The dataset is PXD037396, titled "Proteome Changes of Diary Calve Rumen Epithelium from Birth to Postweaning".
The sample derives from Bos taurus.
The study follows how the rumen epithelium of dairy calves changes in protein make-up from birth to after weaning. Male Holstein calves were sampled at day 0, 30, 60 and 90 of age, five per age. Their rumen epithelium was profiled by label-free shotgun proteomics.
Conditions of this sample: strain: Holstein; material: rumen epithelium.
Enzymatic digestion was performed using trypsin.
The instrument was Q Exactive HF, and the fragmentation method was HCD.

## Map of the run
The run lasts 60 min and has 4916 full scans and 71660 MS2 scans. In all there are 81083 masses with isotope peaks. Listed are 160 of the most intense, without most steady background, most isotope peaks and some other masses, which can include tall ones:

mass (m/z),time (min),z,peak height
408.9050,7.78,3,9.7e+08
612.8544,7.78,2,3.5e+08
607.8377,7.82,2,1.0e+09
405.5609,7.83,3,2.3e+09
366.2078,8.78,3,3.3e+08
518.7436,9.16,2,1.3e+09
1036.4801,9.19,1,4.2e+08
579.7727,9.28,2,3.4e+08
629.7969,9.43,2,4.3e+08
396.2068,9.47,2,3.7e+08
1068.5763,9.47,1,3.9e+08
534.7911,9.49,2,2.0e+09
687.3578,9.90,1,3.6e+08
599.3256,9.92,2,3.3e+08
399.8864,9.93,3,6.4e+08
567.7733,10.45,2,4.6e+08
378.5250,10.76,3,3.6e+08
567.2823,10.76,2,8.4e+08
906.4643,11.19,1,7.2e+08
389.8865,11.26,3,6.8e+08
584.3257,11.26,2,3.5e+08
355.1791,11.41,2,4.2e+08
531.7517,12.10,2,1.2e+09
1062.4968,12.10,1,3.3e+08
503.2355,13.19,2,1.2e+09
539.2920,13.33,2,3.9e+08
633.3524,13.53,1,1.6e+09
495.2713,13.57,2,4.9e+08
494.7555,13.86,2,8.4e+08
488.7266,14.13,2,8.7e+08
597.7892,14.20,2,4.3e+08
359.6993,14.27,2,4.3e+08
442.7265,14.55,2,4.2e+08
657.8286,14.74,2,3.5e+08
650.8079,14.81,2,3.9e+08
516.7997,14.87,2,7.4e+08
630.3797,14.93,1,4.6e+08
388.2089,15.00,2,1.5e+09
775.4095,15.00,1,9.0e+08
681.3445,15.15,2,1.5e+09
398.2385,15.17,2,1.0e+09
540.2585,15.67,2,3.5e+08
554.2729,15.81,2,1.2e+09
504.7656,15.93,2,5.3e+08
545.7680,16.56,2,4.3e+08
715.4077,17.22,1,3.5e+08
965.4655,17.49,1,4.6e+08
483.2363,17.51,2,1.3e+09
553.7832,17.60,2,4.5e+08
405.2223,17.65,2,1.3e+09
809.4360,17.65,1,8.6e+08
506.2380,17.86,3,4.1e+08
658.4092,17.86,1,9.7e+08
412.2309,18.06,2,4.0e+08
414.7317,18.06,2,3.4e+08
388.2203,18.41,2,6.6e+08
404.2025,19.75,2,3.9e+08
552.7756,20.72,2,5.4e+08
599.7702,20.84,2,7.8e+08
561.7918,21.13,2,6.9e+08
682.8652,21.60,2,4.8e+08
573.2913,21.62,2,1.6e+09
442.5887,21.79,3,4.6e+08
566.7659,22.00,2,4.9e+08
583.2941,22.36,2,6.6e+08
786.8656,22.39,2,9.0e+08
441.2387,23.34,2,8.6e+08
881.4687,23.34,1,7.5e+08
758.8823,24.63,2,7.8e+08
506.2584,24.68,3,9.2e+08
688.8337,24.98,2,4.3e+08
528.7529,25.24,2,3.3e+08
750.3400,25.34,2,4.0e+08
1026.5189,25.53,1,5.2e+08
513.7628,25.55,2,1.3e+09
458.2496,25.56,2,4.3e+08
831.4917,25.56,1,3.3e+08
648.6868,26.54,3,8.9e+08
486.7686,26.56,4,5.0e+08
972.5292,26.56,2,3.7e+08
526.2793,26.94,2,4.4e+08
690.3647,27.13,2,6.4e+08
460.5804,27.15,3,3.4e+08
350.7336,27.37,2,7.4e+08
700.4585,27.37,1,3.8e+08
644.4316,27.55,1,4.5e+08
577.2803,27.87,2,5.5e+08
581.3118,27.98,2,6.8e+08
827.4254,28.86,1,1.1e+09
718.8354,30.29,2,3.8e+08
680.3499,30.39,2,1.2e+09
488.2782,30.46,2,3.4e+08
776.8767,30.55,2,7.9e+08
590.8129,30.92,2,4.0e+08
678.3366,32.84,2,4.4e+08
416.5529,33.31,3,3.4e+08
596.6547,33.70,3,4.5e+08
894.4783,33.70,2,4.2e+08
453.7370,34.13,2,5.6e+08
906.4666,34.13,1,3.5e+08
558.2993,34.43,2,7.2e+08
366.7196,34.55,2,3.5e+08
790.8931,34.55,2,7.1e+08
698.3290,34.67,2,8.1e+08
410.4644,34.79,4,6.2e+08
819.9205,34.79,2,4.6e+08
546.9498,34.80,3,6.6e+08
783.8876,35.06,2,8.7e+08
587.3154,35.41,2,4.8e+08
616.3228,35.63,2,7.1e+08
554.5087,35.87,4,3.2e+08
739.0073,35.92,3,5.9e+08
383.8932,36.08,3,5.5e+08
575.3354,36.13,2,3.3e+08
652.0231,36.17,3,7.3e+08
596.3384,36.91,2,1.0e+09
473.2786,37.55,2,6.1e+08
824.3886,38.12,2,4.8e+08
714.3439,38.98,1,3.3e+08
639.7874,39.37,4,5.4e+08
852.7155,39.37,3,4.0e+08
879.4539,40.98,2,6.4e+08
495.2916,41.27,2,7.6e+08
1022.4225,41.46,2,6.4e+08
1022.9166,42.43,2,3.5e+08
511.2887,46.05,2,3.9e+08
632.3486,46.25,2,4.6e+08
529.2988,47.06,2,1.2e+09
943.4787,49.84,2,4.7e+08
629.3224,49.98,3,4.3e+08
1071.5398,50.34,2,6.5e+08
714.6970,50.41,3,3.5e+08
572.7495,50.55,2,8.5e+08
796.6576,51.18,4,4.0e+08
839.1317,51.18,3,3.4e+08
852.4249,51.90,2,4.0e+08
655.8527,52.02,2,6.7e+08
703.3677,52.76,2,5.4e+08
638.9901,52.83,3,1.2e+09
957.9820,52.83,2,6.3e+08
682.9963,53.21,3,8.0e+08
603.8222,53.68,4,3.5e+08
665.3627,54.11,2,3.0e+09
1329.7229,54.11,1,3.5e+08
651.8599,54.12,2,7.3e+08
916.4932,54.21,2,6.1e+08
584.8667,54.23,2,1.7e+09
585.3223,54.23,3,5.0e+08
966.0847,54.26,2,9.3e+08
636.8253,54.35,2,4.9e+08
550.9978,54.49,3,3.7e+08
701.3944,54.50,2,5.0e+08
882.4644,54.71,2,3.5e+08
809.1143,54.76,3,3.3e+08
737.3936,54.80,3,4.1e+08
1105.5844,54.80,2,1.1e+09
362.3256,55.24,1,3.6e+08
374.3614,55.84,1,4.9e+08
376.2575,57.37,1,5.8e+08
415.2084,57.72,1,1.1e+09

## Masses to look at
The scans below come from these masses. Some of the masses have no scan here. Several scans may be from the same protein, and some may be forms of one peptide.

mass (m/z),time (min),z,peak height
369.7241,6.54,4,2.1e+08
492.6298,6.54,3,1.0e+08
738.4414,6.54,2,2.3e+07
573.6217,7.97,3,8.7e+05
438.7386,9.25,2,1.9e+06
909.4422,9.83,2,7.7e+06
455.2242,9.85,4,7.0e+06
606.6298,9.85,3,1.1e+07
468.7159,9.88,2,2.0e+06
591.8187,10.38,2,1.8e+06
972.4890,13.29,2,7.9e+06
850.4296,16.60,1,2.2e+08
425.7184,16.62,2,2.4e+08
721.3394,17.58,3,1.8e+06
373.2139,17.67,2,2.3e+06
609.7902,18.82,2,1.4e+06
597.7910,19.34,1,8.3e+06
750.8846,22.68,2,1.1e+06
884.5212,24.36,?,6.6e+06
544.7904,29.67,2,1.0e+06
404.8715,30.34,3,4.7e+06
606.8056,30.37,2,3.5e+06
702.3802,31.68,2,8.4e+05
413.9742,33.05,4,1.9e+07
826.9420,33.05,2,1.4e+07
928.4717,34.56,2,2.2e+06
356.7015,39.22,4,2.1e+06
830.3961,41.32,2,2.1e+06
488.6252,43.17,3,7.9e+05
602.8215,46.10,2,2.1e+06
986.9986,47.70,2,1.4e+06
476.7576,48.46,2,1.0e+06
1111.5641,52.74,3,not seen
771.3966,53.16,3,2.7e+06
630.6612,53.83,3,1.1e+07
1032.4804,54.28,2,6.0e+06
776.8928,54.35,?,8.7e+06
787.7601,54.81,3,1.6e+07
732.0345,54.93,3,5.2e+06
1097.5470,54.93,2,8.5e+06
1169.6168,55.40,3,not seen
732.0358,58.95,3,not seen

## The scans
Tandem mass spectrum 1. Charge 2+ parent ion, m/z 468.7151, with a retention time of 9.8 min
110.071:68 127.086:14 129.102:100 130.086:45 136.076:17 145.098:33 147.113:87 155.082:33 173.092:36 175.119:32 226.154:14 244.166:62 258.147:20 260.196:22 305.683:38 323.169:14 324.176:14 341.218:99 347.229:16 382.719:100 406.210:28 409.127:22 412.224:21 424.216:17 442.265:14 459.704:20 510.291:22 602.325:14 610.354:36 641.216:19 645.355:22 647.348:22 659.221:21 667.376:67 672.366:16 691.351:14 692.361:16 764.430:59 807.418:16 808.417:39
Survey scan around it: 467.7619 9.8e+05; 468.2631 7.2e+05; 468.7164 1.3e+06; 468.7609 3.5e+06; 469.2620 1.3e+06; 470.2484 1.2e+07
Peptide matches:
* EC[Carbamidomethyl]HYSIK (99%)
Ions assigned: 110.07 [imm(H)] | 129.10 [y1-H2O] | 130.09 [y1-NH3] | 136.08 [imm(Y)] | 147.11 [y1] | 260.20 [y2] | 324.18 [y5²⁺] | 347.23 [y3] | 409.13 [b3-H2O] | 459.70 [precursor-H2O²⁺] | 510.29 [y4] | 647.35 [y5] | 659.22 [b5-H2O]

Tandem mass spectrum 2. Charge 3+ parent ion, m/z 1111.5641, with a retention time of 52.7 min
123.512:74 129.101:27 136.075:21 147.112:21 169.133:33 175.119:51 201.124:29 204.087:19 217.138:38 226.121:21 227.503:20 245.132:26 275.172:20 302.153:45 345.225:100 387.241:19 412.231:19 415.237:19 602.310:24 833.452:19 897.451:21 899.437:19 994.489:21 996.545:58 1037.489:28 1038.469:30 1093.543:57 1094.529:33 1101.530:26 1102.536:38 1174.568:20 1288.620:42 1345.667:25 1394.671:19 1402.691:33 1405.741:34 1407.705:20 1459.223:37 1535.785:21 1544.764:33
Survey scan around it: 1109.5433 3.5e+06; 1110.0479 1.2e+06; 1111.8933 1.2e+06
Peptide matches:
* LMGILDILDEENRLPQPSDQHFTSAVHQK as its M+1 isotope (90%)
Ions assigned: 129.10 [y1-H2O] | 147.11 [y1] | 217.14 [a2] | 245.13 [b2] | 275.17 [y2] | 302.15 [b3] | 387.24 [a4] | 412.23 [y3] | 415.24 [b4] | 1101.53 [y19-NH3²⁺] | 1174.57 [y20²⁺] | 1288.62 [y22²⁺] | 1402.69 [y24²⁺] | 1459.22 [y25²⁺] | 1535.79 [y27-NH3²⁺]

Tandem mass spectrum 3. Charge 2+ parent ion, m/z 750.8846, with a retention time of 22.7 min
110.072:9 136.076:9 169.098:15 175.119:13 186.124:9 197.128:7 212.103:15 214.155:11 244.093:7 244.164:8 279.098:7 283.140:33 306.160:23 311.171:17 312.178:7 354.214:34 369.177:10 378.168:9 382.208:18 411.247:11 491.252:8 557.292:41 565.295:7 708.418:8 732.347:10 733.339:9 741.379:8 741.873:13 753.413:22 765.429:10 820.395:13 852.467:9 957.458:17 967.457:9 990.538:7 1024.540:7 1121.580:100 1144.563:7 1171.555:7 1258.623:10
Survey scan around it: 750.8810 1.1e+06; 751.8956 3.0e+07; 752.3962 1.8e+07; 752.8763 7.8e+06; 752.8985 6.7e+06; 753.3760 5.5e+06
Peptide matches:
* QISTLHAQVTDMR as its M+1 isotope (85%)
Ions assigned: 110.07 [imm(H)] | 175.12 [y1] | 214.16 [a2] | 306.16 [y2] | 311.17 [b3-H2O] | 741.38 [precursor-H2O²⁺] | 741.87 [precursor-NH3²⁺] | 820.40 [y7] | 957.46 [y8] | 1258.62 [y11]

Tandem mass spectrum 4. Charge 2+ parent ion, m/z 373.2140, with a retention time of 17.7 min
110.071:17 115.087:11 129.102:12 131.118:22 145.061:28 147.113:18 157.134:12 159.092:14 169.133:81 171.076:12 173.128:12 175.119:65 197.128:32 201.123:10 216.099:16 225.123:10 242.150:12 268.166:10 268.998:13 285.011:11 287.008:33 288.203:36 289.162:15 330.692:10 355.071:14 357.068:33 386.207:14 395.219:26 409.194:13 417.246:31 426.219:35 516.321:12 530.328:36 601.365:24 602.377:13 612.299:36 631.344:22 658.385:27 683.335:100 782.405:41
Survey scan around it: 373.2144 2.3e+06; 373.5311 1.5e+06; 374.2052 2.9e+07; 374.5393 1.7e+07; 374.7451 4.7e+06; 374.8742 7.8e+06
Peptide matches:
* SGALELR (99%)
Ions assigned: 145.06 [b2] | 175.12 [y1] | 216.10 [b3] | 242.15 [int(GAL)] | 288.20 [y2] | 417.25 [y3] | 530.33 [y4] | 601.37 [y5] | 658.39 [y6]

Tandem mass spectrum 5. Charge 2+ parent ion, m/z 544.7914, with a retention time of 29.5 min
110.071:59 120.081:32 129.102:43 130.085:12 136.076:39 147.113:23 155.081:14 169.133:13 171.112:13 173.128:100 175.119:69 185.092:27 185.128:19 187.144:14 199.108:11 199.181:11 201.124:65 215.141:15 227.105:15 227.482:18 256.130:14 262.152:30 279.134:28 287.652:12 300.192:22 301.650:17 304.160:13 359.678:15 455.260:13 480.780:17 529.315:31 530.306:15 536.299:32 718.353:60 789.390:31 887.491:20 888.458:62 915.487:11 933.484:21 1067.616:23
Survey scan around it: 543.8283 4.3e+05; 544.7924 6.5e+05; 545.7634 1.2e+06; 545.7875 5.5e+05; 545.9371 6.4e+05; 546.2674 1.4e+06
Peptide matches:
* TVVAPMLDSR (99%)
Ions assigned: 171.11 [int(VA)] | 173.13 [a2] | 175.12 [y1] | 201.12 [b2] | 262.15 [y2] | 300.19 [b3] | 359.68 [y6²⁺] | 718.35 [y6] | 789.39 [y7] | 888.46 [y8]

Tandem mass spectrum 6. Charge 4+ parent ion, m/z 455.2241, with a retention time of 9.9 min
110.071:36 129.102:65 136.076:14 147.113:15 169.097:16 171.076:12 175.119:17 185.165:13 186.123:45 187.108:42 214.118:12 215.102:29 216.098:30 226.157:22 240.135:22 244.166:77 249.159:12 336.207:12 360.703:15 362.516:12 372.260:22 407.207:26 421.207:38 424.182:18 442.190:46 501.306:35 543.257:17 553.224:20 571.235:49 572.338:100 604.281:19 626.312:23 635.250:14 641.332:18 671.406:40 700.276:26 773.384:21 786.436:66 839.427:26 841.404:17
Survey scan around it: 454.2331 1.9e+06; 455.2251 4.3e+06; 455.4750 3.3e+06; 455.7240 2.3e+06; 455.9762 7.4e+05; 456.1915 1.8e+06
Peptide matches:
* ESKDEETNVDVAEKPK (90%)
Ions assigned: 129.10 [y1-H2O] | 147.11 [y1] | 186.12 [int(NV-CO)] | 187.11 [int(VD-CO)] | 214.12 [int(NV)] | 215.10 [int(VD)] | 216.10 [int(TN)] | 226.16 [y2-H2O] | 244.17 [y2] | 336.21 [y6²⁺] | 372.26 [y3] | 442.19 [b4-H2O] | 501.31 [y4] | 571.24 [b5-H2O] | 572.34 [y5] | 671.41 [y6] | 700.28 [b6-H2O] | 786.44 [y7]

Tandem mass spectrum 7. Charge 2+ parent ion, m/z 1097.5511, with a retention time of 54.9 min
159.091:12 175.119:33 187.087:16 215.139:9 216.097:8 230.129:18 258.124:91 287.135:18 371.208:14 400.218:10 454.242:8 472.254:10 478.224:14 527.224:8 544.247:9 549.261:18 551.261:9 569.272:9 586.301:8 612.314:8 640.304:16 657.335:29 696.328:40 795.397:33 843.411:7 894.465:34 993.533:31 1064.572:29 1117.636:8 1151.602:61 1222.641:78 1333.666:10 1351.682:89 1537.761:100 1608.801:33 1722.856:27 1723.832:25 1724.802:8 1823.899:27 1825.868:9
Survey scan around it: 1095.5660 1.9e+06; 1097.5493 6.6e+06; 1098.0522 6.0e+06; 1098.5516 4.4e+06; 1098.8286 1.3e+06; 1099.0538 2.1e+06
Peptide matches:
* AWITNAWEASAVVVFASTDR (99%)
Ions assigned: 159.09 [imm(W)] | 175.12 [y1] | 215.14 [int(IT)] | 216.10 [int(TN)] | 230.13 [a2] | 258.12 [b2] | 287.14 [int(TNA)] | 371.21 [b3] | 400.22 [int(ITNA)] | 454.24 [b4-H2O] | 472.25 [b4] | 478.22 [y4] | 549.26 [y5] | 569.27 [b5-NH3] | 586.30 [b5] | 640.30 [b6-NH3] | 657.34 [b6] | 696.33 [y6] | 795.40 [y7] | 843.41 [b7] | 894.47 [y8] | 993.53 [y9] | 1064.57 [y10] | 1151.60 [y11] | 1222.64 [y12] | 1333.67 [y13-H2O] | 1351.68 [y13] | 1537.76 [y14] | 1608.80 [y15] | 1722.86 [y16] | 1823.90 [y17]

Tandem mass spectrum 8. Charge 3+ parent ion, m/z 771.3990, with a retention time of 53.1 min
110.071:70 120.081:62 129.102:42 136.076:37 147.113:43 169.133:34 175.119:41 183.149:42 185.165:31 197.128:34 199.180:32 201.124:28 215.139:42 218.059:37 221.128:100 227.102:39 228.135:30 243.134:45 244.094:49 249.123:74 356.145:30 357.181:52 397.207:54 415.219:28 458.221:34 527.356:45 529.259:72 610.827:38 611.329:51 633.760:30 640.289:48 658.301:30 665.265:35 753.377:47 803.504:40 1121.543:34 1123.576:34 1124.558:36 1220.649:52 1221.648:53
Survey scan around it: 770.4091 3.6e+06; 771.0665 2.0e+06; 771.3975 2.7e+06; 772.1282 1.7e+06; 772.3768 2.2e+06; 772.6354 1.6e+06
Peptide matches:
* GC[Carbamidomethyl]ASTGVIM[Oxidation]SVNNSLYLGPILK as its M+2 isotope (50%)
* GC[Carbamidomethyl]ASTGVIM[Oxidation]SVN[Deamidated]NSLYLGPILK as its M+1 isotope (5%)
The extra dalton could be deamidation or an isotope peak.
Ions assigned, assuming the first: 129.10 [y1-H2O] | 136.08 [imm(Y)] | 147.11 [y1] | 218.06 [b2] | 527.36 [y5] | 803.50 [y7]

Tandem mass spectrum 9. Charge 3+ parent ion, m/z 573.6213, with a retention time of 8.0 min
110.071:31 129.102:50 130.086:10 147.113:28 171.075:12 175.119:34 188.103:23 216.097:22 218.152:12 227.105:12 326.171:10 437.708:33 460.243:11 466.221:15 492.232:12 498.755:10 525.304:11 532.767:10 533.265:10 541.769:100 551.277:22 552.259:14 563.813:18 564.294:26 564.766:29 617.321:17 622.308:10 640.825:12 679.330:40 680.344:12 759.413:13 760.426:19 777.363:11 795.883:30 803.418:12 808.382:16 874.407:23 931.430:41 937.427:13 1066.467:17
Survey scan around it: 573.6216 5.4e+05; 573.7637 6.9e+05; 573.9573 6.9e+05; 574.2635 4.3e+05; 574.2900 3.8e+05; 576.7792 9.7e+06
Peptide matches:
* KPEVAKEEEGATSSTR (99%)
Ions assigned: 175.12 [y1] | 326.17 [int(PEV)] | 525.30 [b5] | 533.27 [y5-H2O] | 551.28 [y5] | 622.31 [y6] | 679.33 [y7] | 795.88 [y15²⁺] | 808.38 [y8] | 937.43 [y9] | 1066.47 [y10]

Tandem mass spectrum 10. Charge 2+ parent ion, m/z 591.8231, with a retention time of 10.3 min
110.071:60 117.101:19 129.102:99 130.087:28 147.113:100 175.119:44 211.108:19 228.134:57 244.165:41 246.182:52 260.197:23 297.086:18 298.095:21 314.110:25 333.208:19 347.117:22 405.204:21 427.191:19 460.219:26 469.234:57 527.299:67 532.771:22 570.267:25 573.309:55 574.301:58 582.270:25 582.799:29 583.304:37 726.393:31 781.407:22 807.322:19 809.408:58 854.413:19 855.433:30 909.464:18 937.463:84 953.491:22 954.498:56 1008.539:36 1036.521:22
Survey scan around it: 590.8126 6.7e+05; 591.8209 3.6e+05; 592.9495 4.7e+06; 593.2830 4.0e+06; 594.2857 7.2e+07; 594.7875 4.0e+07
Peptide matches:
* EHRFPAAQVK (99%)
Ions assigned: 110.07 [imm(H)] | 129.10 [y1-H2O] | 130.09 [y1-NH3] | 147.11 [y1] | 228.13 [int(QV)] | 246.18 [y2] | 405.20 [b7²⁺] | 469.23 [b8²⁺] | 527.30 [y9²⁺] | 570.27 [b4] | 583.30 [precursor-NH3²⁺] | 781.41 [a7] | 809.41 [b7] | 909.46 [a8] | 937.46 [b8] | 1008.54 [a9] | 1036.52 [b9]

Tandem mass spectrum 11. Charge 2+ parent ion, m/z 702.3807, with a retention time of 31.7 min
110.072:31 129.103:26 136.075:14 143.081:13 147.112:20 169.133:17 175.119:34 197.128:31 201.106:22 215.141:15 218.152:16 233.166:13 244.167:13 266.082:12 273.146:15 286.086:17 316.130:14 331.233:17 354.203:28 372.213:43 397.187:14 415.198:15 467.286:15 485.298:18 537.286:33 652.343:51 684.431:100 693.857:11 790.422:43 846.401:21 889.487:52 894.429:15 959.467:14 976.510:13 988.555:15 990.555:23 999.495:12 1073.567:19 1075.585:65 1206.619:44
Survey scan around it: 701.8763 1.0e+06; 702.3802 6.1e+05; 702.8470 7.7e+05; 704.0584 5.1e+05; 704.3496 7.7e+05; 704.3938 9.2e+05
Peptide matches:
* VPMSVVNFERPK as its M+1 isotope (99%)
Ions assigned: 129.10 [y1-H2O] | 147.11 [y1] | 169.13 [a2] | 197.13 [b2] | 244.17 [y2] | 316.13 [int(PMS)] | 397.19 [b4-H2O] | 415.20 [b4] | 652.34 [y11²⁺] | 790.42 [y6] | 889.49 [y7] | 988.56 [y8] | 1075.59 [y9] | 1206.62 [y10]

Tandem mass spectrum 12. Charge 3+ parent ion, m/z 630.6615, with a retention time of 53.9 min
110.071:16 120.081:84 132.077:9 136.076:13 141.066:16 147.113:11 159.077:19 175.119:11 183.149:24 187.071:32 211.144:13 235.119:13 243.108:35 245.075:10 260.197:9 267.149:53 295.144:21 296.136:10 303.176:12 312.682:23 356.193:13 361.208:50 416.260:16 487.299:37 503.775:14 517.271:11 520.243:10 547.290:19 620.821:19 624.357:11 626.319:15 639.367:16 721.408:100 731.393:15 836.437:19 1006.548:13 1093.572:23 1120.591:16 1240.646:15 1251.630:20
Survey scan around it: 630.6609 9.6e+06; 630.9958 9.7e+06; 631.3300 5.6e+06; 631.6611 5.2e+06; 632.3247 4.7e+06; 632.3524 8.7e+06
Peptide matches:
* FFNQLFSGLDPHALAGR (99%)
Ions assigned: 110.07 [imm(H)] | 120.08 [imm(F)] | 175.12 [y1] | 235.12 [int(PH)] | 243.11 [int(NQ)] | 267.15 [a2] | 295.14 [b2] | 303.18 [y3] | 312.68 [y6²⁺] | 356.19 [int(NQL)] | 361.21 [y7²⁺] | 416.26 [y4] | 487.30 [y5] | 503.78 [y10²⁺] | 547.29 [y11²⁺] | 620.82 [y12²⁺] | 624.36 [y6] | 721.41 [y7] | 836.44 [y8] | 1006.55 [y10] | 1093.57 [y11] | 1240.65 [y12]

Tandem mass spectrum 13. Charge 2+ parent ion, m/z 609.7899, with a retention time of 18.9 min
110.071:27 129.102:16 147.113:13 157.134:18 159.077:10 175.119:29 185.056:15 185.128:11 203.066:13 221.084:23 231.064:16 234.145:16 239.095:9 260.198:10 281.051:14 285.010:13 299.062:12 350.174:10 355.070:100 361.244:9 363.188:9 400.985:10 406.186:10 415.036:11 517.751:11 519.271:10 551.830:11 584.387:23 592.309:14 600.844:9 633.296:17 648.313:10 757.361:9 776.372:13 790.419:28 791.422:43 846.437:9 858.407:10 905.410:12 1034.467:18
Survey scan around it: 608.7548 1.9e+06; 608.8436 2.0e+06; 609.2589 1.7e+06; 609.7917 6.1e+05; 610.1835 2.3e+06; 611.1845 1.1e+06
Peptide matches:
* ALEEQEIAC[Carbamidomethyl]R (99%)
Ions assigned: 157.13 [a2] | 175.12 [y1] | 185.13 [b2] | 406.19 [y3] | 519.27 [y4] | 648.31 [y5] | 776.37 [y6] | 905.41 [y7] | 1034.47 [y8]

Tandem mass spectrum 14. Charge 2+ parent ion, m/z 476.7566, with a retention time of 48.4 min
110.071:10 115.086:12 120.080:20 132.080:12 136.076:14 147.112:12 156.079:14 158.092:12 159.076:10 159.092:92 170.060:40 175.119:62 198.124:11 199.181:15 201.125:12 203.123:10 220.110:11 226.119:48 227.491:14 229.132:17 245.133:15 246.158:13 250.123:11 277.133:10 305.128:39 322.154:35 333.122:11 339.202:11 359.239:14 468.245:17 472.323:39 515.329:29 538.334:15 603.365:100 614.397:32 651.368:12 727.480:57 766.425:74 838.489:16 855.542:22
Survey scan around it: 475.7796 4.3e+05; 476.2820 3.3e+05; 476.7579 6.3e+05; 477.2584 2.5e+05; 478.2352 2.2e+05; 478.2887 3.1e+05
Peptide matches:
* WYMLLAR (99%)
Ions assigned: 136.08 [imm(Y)] | 158.09 [y1-NH3] | 159.09 [imm(W)] | 175.12 [y1] | 229.13 [y2-NH3] | 245.13 [int(ML)] | 246.16 [y2] | 322.15 [a2] | 359.24 [y3] | 468.25 [precursor-NH3²⁺] | 472.32 [y4] | 603.37 [y5] | 766.43 [y6]

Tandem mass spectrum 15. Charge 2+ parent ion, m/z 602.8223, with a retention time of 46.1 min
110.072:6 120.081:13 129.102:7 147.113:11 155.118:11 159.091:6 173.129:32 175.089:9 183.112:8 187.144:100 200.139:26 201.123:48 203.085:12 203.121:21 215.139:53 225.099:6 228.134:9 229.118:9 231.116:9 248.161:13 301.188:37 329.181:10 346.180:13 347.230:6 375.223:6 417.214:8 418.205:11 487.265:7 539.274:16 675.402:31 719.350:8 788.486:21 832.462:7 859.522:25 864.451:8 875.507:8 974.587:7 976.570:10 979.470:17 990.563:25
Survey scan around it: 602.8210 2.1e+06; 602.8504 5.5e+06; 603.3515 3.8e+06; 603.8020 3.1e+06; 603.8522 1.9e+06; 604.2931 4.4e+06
Peptide matches:
* SLTAITMWPGK (99%)
Ions assigned: 129.10 [y1-H2O] | 147.11 [y1] | 159.09 [imm(W)] | 173.13 [a2] | 183.11 [b2-H2O] | 201.12 [b2] | 301.19 [y3] | 346.18 [int(ITM)] | 417.21 [int(AITM)] | 487.27 [y4] | 719.35 [y6]

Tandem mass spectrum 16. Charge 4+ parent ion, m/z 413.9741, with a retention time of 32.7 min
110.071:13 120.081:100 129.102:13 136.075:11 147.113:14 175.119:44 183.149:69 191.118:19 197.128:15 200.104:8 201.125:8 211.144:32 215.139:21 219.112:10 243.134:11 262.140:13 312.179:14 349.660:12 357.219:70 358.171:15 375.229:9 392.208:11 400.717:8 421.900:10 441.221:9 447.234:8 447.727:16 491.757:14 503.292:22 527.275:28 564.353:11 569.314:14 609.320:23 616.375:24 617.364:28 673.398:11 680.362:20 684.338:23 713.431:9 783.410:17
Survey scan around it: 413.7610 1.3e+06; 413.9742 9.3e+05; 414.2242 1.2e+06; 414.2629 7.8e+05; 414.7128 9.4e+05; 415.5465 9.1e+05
Peptide matches:
* ELFPIAAQVDKEHR (99%)
Ions assigned: 110.07 [imm(H)] | 120.08 [imm(F)] | 175.12 [y1] | 183.15 [int(PI-CO)] | 200.10 [int(AQ)] | 211.14 [int(PI)] | 215.14 [a2] | 243.13 [b2] | 312.18 [y2] | 392.21 [y6²⁺] | 421.90 [y11³⁺] | 441.22 [y3] | 447.23 [y7-H2O²⁺] | 447.73 [y7-NH3²⁺] | 491.76 [y8²⁺] | 527.28 [y9²⁺] | 569.31 [y4] | 684.34 [y5] | 783.41 [y6]

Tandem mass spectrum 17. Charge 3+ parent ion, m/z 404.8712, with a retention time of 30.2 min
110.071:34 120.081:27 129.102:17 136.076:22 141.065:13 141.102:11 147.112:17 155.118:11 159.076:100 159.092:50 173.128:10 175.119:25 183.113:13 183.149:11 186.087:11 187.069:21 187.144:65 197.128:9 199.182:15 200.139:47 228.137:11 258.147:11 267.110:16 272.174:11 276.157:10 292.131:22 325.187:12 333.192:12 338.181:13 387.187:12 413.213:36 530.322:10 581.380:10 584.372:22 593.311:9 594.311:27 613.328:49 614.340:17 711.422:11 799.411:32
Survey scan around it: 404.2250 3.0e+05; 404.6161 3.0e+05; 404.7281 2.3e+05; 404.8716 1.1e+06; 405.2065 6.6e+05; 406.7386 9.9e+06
Peptide matches:
* DANLWSLHEK (99%)
Ions assigned: 110.07 [imm(H)] | 129.10 [y1-H2O] | 147.11 [y1] | 159.08 [a2] | 159.09 [imm(W)] | 186.09 [int(AN)] | 187.07 [b2] | 258.15 [y2-H2O] | 267.11 [int(HE)] | 276.16 [y2] | 338.18 [int(SLH)] | 413.21 [y3] | 613.33 [y5] | 799.41 [y6]

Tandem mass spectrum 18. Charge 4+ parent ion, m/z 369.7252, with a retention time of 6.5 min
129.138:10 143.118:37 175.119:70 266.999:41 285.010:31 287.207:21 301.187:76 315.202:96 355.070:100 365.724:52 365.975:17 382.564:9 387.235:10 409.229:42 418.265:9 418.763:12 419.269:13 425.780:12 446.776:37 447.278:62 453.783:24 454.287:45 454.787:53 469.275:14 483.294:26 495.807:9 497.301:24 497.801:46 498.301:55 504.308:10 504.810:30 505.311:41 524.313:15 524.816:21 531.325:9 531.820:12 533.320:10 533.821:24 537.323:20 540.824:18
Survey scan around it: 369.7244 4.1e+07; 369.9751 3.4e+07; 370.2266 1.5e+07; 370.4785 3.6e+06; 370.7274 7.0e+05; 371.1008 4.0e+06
Peptide matches:
* KTAPSIGGVKKPHR (90%)
Ions assigned: 175.12 [y1] | 301.19 [b3] | 409.23 [y3] | 531.33 [y10-NH3²⁺] | 537.32 [y4]

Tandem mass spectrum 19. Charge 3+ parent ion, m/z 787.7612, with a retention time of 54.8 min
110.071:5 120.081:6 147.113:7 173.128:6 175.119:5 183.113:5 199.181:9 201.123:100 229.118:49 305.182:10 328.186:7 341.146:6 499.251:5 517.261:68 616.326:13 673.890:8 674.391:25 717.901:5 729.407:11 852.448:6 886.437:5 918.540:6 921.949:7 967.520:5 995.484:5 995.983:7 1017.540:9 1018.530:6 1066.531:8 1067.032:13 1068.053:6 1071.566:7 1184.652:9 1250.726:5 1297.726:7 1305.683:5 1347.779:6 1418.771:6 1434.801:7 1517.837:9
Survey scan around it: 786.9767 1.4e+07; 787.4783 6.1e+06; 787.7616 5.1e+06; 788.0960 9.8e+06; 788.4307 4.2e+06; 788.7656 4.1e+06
Peptide matches:
* DIVTNN[Deamidated]GVIHLIDQVLVPDSAK (75%)
* DIVTN[Deamidated]NGVIHLIDQVLVPDSAK (15%)
The fragments leave the site open.
Ions assigned, assuming the first: 110.07 [imm(H)] | 147.11 [y1] | 201.12 [a2] | 229.12 [b2] | 305.18 [y3] | 328.19 [b3] | 499.25 [y5-H2O] | 517.26 [y5] | 616.33 [y6] | 717.90 [y13²⁺] | 729.41 [y7] | 1017.54 [y19²⁺] | 1071.57 [y10] | 1184.65 [y11] | 1297.73 [y12] | 1434.80 [y13]

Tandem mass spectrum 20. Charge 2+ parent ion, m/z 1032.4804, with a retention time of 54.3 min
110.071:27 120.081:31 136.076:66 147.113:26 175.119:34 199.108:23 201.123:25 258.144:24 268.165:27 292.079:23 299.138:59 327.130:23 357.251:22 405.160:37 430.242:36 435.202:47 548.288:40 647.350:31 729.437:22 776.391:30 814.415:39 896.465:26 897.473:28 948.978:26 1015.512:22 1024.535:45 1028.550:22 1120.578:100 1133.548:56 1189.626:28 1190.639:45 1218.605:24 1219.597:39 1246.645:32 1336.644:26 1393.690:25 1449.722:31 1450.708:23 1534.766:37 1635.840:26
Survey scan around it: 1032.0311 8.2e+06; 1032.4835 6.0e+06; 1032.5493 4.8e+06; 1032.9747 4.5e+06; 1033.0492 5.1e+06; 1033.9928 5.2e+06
Peptide matches:
* YYGGTEFIDELEVLC[Carbamidomethyl]QK (99%)
Ions assigned: 120.08 [imm(F)] | 136.08 [imm(Y)] | 147.11 [y1] | 258.14 [y2-NH3] | 299.14 [a2] | 327.13 [b2] | 435.20 [y3] | 548.29 [y4] | 647.35 [y5] | 776.39 [y6] | 1133.55 [y9] | 1246.65 [y10] | 1393.69 [y11]

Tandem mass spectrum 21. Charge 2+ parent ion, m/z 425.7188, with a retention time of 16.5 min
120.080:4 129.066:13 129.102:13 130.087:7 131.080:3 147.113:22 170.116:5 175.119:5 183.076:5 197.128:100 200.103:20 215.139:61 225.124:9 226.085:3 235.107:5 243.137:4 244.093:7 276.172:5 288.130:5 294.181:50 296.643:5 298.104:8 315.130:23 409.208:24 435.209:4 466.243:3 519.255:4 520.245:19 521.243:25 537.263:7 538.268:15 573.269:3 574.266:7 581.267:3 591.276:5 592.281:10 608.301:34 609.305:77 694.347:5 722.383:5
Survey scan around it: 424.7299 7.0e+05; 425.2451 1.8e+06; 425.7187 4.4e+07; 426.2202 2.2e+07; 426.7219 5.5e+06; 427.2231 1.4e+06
Peptide matches:
* EIAQDFK (90%)
Ions assigned: 120.08 [imm(F)] | 129.10 [y1-H2O] | 130.09 [y1-NH3] | 147.11 [y1] | 215.14 [a2] | 225.12 [b2-H2O] | 243.14 [b2] | 276.17 [y2-H2O] | 294.18 [y2] | 315.13 [int(AQD)] | 409.21 [y3] | 519.26 [y4-H2O] | 520.25 [y4-NH3] | 537.26 [y4] | 591.28 [y5-NH3] | 608.30 [y5]

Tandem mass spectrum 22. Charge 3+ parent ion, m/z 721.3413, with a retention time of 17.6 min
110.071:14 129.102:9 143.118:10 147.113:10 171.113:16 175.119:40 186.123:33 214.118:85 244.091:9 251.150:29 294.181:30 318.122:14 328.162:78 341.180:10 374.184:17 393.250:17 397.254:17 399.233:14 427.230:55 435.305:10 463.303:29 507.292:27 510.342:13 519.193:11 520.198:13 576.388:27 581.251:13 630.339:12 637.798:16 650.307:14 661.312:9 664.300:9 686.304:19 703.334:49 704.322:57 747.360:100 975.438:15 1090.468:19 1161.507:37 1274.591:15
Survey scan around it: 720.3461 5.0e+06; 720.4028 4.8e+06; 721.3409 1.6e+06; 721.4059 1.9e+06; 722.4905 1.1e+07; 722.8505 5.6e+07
Peptide matches:
* ASGVAQAAVDQSDSQPSEASTR (60%)
Ions assigned: 175.12 [y1] | 374.18 [y7²⁺] | 650.31 [y6] | 747.36 [y7]

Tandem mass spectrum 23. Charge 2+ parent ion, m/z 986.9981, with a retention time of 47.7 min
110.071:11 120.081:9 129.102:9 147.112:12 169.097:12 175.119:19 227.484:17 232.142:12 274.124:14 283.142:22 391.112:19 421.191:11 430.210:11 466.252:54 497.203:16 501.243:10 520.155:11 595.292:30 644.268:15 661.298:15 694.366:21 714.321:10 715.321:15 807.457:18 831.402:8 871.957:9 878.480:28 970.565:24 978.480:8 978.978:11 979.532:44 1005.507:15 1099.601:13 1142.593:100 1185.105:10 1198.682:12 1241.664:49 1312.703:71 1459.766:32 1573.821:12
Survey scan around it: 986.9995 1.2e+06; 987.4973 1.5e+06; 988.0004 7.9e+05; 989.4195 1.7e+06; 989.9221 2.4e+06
Peptide matches:
* SGSPANFAVYTALVEPHGR (99%)
Ions assigned: 110.07 [imm(H)] | 120.08 [imm(F)] | 169.10 [int(PA)] | 175.12 [y1] | 232.14 [y2] | 283.14 [int(PAN)] | 430.21 [int(PANF)] | 466.25 [y4] | 497.20 [b6-NH3] | 501.24 [int(PANFA)] | 595.29 [y5] | 644.27 [b7-NH3] | 661.30 [b7] | 694.37 [y6] | 714.32 [b8-H2O] | 807.46 [y7] | 831.40 [b9] | 878.48 [y8] | 978.48 [precursor-NH3²⁺] | 978.98 [precursor-NH3²⁺+i] | 979.53 [y9] | 1142.59 [y10] | 1241.66 [y11] | 1312.70 [y12] | 1459.77 [y13] | 1573.82 [y14]

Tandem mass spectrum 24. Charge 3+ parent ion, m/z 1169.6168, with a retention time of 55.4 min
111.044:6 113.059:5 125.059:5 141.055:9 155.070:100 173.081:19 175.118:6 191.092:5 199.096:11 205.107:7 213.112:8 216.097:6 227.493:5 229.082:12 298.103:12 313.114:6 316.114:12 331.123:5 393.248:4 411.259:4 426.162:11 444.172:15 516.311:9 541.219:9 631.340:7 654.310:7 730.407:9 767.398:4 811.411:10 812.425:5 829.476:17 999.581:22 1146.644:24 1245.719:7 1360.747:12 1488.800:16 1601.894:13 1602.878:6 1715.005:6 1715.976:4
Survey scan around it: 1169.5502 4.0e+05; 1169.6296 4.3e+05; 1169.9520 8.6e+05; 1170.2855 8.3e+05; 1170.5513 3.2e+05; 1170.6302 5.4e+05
Peptide matches:
* [Acetyl]-ADSQPLLSLDGDPVAAEALLQDVFGIVVDEVIR (99%)
Ions assigned: 175.12 [y1] | 216.10 [int(SQ)] | 229.08 [b2] | 298.10 [b3-H2O] | 313.11 [int(DSQ-H2O)] | 316.11 [b3] | 331.12 [int(DSQ)] | 411.26 [int(PLLS)] | 426.16 [b4-H2O] | 444.17 [b4] | 516.31 [y4] | 541.22 [b5] | 631.34 [y5] | 654.31 [b6] | 730.41 [y6] | 767.40 [b7] | 829.48 [y7] | 999.58 [y9] | 1146.64 [y10] | 1245.72 [y11] | 1360.75 [y12] | 1488.80 [y13] | 1601.89 [y14]

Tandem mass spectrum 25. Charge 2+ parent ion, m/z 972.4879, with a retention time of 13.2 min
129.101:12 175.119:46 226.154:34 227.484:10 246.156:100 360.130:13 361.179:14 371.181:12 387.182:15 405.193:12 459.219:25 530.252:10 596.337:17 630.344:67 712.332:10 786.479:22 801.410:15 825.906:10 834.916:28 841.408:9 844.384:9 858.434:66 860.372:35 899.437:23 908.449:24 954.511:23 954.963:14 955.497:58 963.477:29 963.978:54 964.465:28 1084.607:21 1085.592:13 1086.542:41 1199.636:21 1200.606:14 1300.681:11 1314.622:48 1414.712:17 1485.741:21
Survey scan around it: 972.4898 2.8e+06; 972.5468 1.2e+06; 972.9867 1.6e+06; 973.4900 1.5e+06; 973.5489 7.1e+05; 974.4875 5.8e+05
Peptide matches:
* KGASDANTDLIGGNPKEEK (99%)
Ions assigned: 129.10 [y1-H2O] | 226.15 [int(PK)] | 387.18 [y3-H2O] | 405.19 [y3] | 459.22 [b5] | 530.25 [b6] | 630.34 [y5] | 801.41 [y7] | 825.91 [b17-H2O²⁺] | 834.92 [b17²⁺] | 841.41 [y8-NH3] | 858.43 [y8] | 860.37 [b9] | 899.44 [b18²⁺] | 908.45 [y18²⁺] | 963.48 [precursor-H2O²⁺] | 963.98 [precursor-NH3²⁺] | 1084.61 [y10] | 1086.54 [b11] | 1199.64 [y11] | 1200.61 [b13] | 1300.68 [y12] | 1314.62 [b14] | 1414.71 [y13] | 1485.74 [y14]

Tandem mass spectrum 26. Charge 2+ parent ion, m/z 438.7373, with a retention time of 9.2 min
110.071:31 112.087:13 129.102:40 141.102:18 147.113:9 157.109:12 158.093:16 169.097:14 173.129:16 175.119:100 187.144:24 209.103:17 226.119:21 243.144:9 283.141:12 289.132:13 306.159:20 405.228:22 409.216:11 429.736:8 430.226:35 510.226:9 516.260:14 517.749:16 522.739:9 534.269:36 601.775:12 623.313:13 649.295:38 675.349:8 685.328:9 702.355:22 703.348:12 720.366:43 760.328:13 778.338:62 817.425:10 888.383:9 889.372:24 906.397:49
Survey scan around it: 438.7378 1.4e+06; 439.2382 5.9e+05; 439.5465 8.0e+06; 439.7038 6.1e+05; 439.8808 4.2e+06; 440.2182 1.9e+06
Peptide matches:
* RPLGYDR (99%)
Ions assigned: 112.09 [imm(R-NH3)] | 157.11 [y1-H2O] | 158.09 [y1-NH3] | 175.12 [y1] | 429.74 [precursor-H2O²⁺] | 430.23 [precursor-NH3²⁺] | 510.23 [y4] | 623.31 [y5] | 685.33 [b6-NH3] | 702.36 [b6] | 720.37 [y6]

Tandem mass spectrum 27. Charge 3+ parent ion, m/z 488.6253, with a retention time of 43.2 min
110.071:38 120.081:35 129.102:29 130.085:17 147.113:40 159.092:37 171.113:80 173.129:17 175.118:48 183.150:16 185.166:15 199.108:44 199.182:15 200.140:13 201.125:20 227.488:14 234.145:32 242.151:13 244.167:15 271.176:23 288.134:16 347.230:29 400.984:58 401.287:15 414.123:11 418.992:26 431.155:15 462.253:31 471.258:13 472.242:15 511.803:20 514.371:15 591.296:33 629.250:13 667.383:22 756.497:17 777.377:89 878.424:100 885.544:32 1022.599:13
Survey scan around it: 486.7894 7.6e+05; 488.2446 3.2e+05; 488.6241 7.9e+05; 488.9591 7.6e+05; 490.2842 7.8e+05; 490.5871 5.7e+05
Peptide matches:
* LQVTHEELLLLR (99%)
Ions assigned: 110.07 [imm(H)] | 175.12 [y1] | 242.15 [b2] | 271.18 [y2-NH3] | 401.29 [y3] | 511.80 [y8²⁺] | 514.37 [y4] | 667.38 [y11-NH3²⁺] | 756.50 [y6] | 885.54 [y7] | 1022.60 [y8]

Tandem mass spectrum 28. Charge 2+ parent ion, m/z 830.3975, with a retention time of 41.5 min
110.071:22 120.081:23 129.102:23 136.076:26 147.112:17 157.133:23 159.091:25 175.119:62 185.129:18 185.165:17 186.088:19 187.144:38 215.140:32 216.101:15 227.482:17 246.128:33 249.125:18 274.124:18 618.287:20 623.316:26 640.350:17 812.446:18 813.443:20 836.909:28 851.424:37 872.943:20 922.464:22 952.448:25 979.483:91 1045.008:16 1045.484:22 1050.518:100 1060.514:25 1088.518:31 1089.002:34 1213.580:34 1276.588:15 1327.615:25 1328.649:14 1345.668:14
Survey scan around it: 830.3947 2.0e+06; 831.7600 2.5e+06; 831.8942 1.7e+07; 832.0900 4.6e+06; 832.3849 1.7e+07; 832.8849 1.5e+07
Peptide matches:
* FGQNYAGAYAEALER (90%)
Ions assigned: 120.08 [imm(F)] | 136.08 [imm(Y)] | 175.12 [y1] | 851.42 [y7] | 922.46 [y8] | 979.48 [y9] | 1050.52 [y10] | 1213.58 [y11] | 1327.62 [y12]

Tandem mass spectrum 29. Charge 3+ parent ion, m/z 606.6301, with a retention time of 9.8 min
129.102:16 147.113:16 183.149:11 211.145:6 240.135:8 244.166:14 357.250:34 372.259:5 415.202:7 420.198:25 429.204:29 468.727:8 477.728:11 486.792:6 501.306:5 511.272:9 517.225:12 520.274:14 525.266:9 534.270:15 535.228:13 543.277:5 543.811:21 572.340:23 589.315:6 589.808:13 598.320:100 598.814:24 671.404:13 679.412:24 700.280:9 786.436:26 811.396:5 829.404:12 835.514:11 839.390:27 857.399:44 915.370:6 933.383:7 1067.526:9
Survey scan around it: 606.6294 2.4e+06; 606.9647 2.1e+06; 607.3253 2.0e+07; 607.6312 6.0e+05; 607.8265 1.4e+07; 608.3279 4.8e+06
The same neutral mass as scan 6, at another charge and at about the same time. Recurring here: scan 6's y1, y2, y3, y4, y5, y6 and y7.
Peptide matches:
* ESKDEETNVDVAEKPK (99%)
Ions assigned: 129.10 [y1-H2O] | 147.11 [y1] | 244.17 [y2] | 372.26 [y3] | 501.31 [y4] | 572.34 [y5] | 671.40 [y6] | 700.28 [b6-H2O] | 786.44 [y7] | 915.37 [b8-H2O] | 933.38 [b8]

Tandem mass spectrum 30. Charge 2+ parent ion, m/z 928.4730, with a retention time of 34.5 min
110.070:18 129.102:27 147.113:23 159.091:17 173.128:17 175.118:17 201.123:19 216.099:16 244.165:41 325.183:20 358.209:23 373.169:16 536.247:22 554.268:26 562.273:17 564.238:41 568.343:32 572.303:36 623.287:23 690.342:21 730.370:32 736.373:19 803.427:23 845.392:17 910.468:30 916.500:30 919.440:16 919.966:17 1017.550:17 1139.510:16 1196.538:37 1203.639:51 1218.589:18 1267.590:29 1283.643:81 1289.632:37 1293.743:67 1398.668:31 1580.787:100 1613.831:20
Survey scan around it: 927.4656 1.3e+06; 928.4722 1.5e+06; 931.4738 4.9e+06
Peptide matches:
* AGSLKDPLLDDHGDFVR as its M+1 isotope (90%)
Ions assigned: 110.07 [imm(H)] | 175.12 [y1] | 216.10 [b3] | 572.30 [b6] | 730.37 [y6] | 845.39 [y7] | 1283.64 [y11] | 1398.67 [y12]

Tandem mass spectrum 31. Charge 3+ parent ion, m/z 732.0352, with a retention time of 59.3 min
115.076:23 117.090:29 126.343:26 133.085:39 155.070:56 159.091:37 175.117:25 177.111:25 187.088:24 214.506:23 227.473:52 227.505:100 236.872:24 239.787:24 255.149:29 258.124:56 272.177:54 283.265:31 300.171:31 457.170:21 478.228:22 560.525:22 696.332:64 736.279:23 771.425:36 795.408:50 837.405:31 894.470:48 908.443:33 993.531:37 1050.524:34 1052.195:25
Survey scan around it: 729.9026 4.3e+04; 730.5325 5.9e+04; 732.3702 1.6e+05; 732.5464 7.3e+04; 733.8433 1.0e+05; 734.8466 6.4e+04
The same neutral mass as scan 7, at another charge, but 4 min later. The peaks in common include that scan's b2, y1, y4, y6, y7, y8 and y9.
Peptide matches:
* AWITNAWEASAVVVFASTDR (90%)
Ions assigned: 159.09 [imm(W)] | 175.12 [y1] | 258.12 [b2] | 478.23 [y4] | 696.33 [y6] | 795.41 [y7] | 894.47 [y8] | 993.53 [y9]

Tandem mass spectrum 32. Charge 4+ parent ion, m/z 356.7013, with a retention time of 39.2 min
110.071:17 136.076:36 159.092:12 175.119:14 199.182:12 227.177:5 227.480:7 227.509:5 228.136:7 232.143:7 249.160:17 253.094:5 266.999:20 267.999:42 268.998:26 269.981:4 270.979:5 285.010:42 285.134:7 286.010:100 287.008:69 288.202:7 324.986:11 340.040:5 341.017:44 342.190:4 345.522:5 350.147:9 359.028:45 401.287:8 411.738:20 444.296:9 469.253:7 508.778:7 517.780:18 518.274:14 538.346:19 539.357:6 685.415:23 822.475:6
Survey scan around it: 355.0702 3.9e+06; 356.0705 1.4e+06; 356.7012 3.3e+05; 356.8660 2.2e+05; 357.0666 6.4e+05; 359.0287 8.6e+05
Peptide matches:
* LLYPDHFHLLR (99%)
Ions assigned: 110.07 [imm(H)] | 136.08 [imm(Y)] | 175.12 [y1] | 199.18 [a2] | 227.18 [b2] | 288.20 [y2] | 345.52 [y8³⁺] | 350.15 [int(PDH)] | 401.29 [y3] | 411.74 [y6²⁺] | 469.25 [y7²⁺] | 508.78 [y8-H2O²⁺] | 517.78 [y8²⁺] | 538.35 [y4] | 685.42 [y5] | 822.48 [y6]

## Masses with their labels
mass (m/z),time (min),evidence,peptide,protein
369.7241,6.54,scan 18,KTAPSIGGVKKPHR,a variant or close relative of Histone H3.1 (P68432)
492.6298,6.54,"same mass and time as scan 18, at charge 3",KTAPSIGGVKKPHR,a variant or close relative of Histone H3.1 (P68432)
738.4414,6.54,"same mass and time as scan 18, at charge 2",KTAPSIGGVKKPHR,a variant or close relative of Histone H3.1 (P68432)
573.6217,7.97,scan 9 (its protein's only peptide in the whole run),KPEVAKEEEGATSSTR,SURF6 (rests on one peptide)
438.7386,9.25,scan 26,RPLGYDR,STT3A
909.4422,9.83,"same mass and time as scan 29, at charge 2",ESKDEETNVDVAEKPK,SLC16A1
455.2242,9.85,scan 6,ESKDEETNVDVAEKPK,SLC16A1
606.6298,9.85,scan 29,ESKDEETNVDVAEKPK,SLC16A1
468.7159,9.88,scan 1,EC[Carbamidomethyl]HYSIK,CSAD
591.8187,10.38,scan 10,EHRFPAAQVK,ACADS
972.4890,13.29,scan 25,KGASDANTDLIGGNPKEEK,SLC16A1
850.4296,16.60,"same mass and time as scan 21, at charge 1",EIAQDFK,Histone H3.1 (P68432) (or a close relative)
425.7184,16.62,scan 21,EIAQDFK,Histone H3.1 (P68432) (or a close relative)
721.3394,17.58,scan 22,ASGVAQAAVDQSDSQPSEASTR (uncertain),"ACADVL, if the peptide is right"
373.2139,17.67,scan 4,SGALELR,OLA1
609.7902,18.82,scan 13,ALEEQEIAC[Carbamidomethyl]R,COLGALT1
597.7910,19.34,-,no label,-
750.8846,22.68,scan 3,QISTLHAQVTDMR as its M+1 isotope,MYH9
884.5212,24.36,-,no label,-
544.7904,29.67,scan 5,TVVAPMLDSR,COLGALT1
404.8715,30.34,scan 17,DANLWSLHEK,SHMT1
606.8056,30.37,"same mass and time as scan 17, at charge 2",DANLWSLHEK,SHMT1
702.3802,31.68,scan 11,VPMSVVNFERPK as its M+1 isotope,MRPL9
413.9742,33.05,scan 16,ELFPIAAQVDKEHR,ACADS
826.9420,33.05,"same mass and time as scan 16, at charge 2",ELFPIAAQVDKEHR,ACADS
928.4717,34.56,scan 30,AGSLKDPLLDDHGDFVR as its M+1 isotope,MYO6
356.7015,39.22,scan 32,LLYPDHFHLLR,PPP5C
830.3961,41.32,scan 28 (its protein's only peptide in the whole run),FGQNYAGAYAEALER,DUOXA2 (rests on one peptide)
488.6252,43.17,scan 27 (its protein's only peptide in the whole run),LQVTHEELLLLR,BICDL2 (rests on one peptide)
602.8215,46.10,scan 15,SLTAITMWPGK,SLC29A1
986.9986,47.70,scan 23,SGSPANFAVYTALVEPHGR,SHMT1
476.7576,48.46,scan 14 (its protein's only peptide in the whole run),WYMLLAR,MSMO1 (rests on one peptide)
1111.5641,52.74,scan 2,LMGILDILDEENRLPQPSDQHFTSAVHQK as its M+1 isotope,MYO6
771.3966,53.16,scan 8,GC[Carbamidomethyl]ASTGVIM[Oxidation]SVNNSLYLGPILK as its M+2 isotope (only a guess),"ACADS, if the peptide is right"
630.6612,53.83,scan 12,FFNQLFSGLDPHALAGR,CSAD
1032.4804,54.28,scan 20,YYGGTEFIDELEVLC[Carbamidomethyl]QK,SHMT1
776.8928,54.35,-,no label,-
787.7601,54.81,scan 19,DIVTNN[Deamidated]GVIHLIDQVLVPDSAK (site uncertain),POSTN
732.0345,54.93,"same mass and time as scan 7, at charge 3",AWITNAWEASAVVVFASTDR,ACADS
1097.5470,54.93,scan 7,AWITNAWEASAVVVFASTDR,ACADS
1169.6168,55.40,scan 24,[Acetyl]-ADSQPLLSLDGDPVAAEALLQDVFGIVVDEVIR,CSAD
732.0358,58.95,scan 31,AWITNAWEASAVVVFASTDR,ACADS

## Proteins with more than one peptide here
- Scans 1, 12 and 24: 3 peptides of Cysteine sulfinic acid decarboxylase (CSAD, A0AAA9T8U5). These scans cover residues 22-54, 109-125 and 209-215 of its 513 residues.
- Scans 2 and 30: 2 peptides of Unconventional myosin-VI (MYO6, E1BPK6). These scans cover residues 303-319 and 522-550 of its 1295 residues.
- Scans 5 and 13: 2 peptides of Procollagen galactosyltransferase 1 (COLGALT1, A5PK45). These scans cover residues 187-196 and 362-371 of its 623 residues.
- Scans 6, 25 and 29: 2 peptides of Monocarboxylate transporter 1 (SLC16A1, Q3MHW6). These scans cover residues 224-242 and 461-476 of its 501 residues.
- Scans 7, 10, 16 and 31: 3 peptides of Short-chain specific acyl-CoA dehydrogenase, mitochondrial (ACADS, Q3ZBF6). These scans cover residues 52-72 and 184-203 of its 412 residues. Scan 8 may belong here too.
- Scans 17, 20 and 23: 3 peptides of Serine hydroxymethyltransferase, cytosolic (SHMT1, Q5E9P9). These scans cover residues 11-20, 82-98 and 119-137 of its 484 residues.
- Scans 18 and 21: 2 peptides of Histone H3.1 (P68432) or of its close relatives.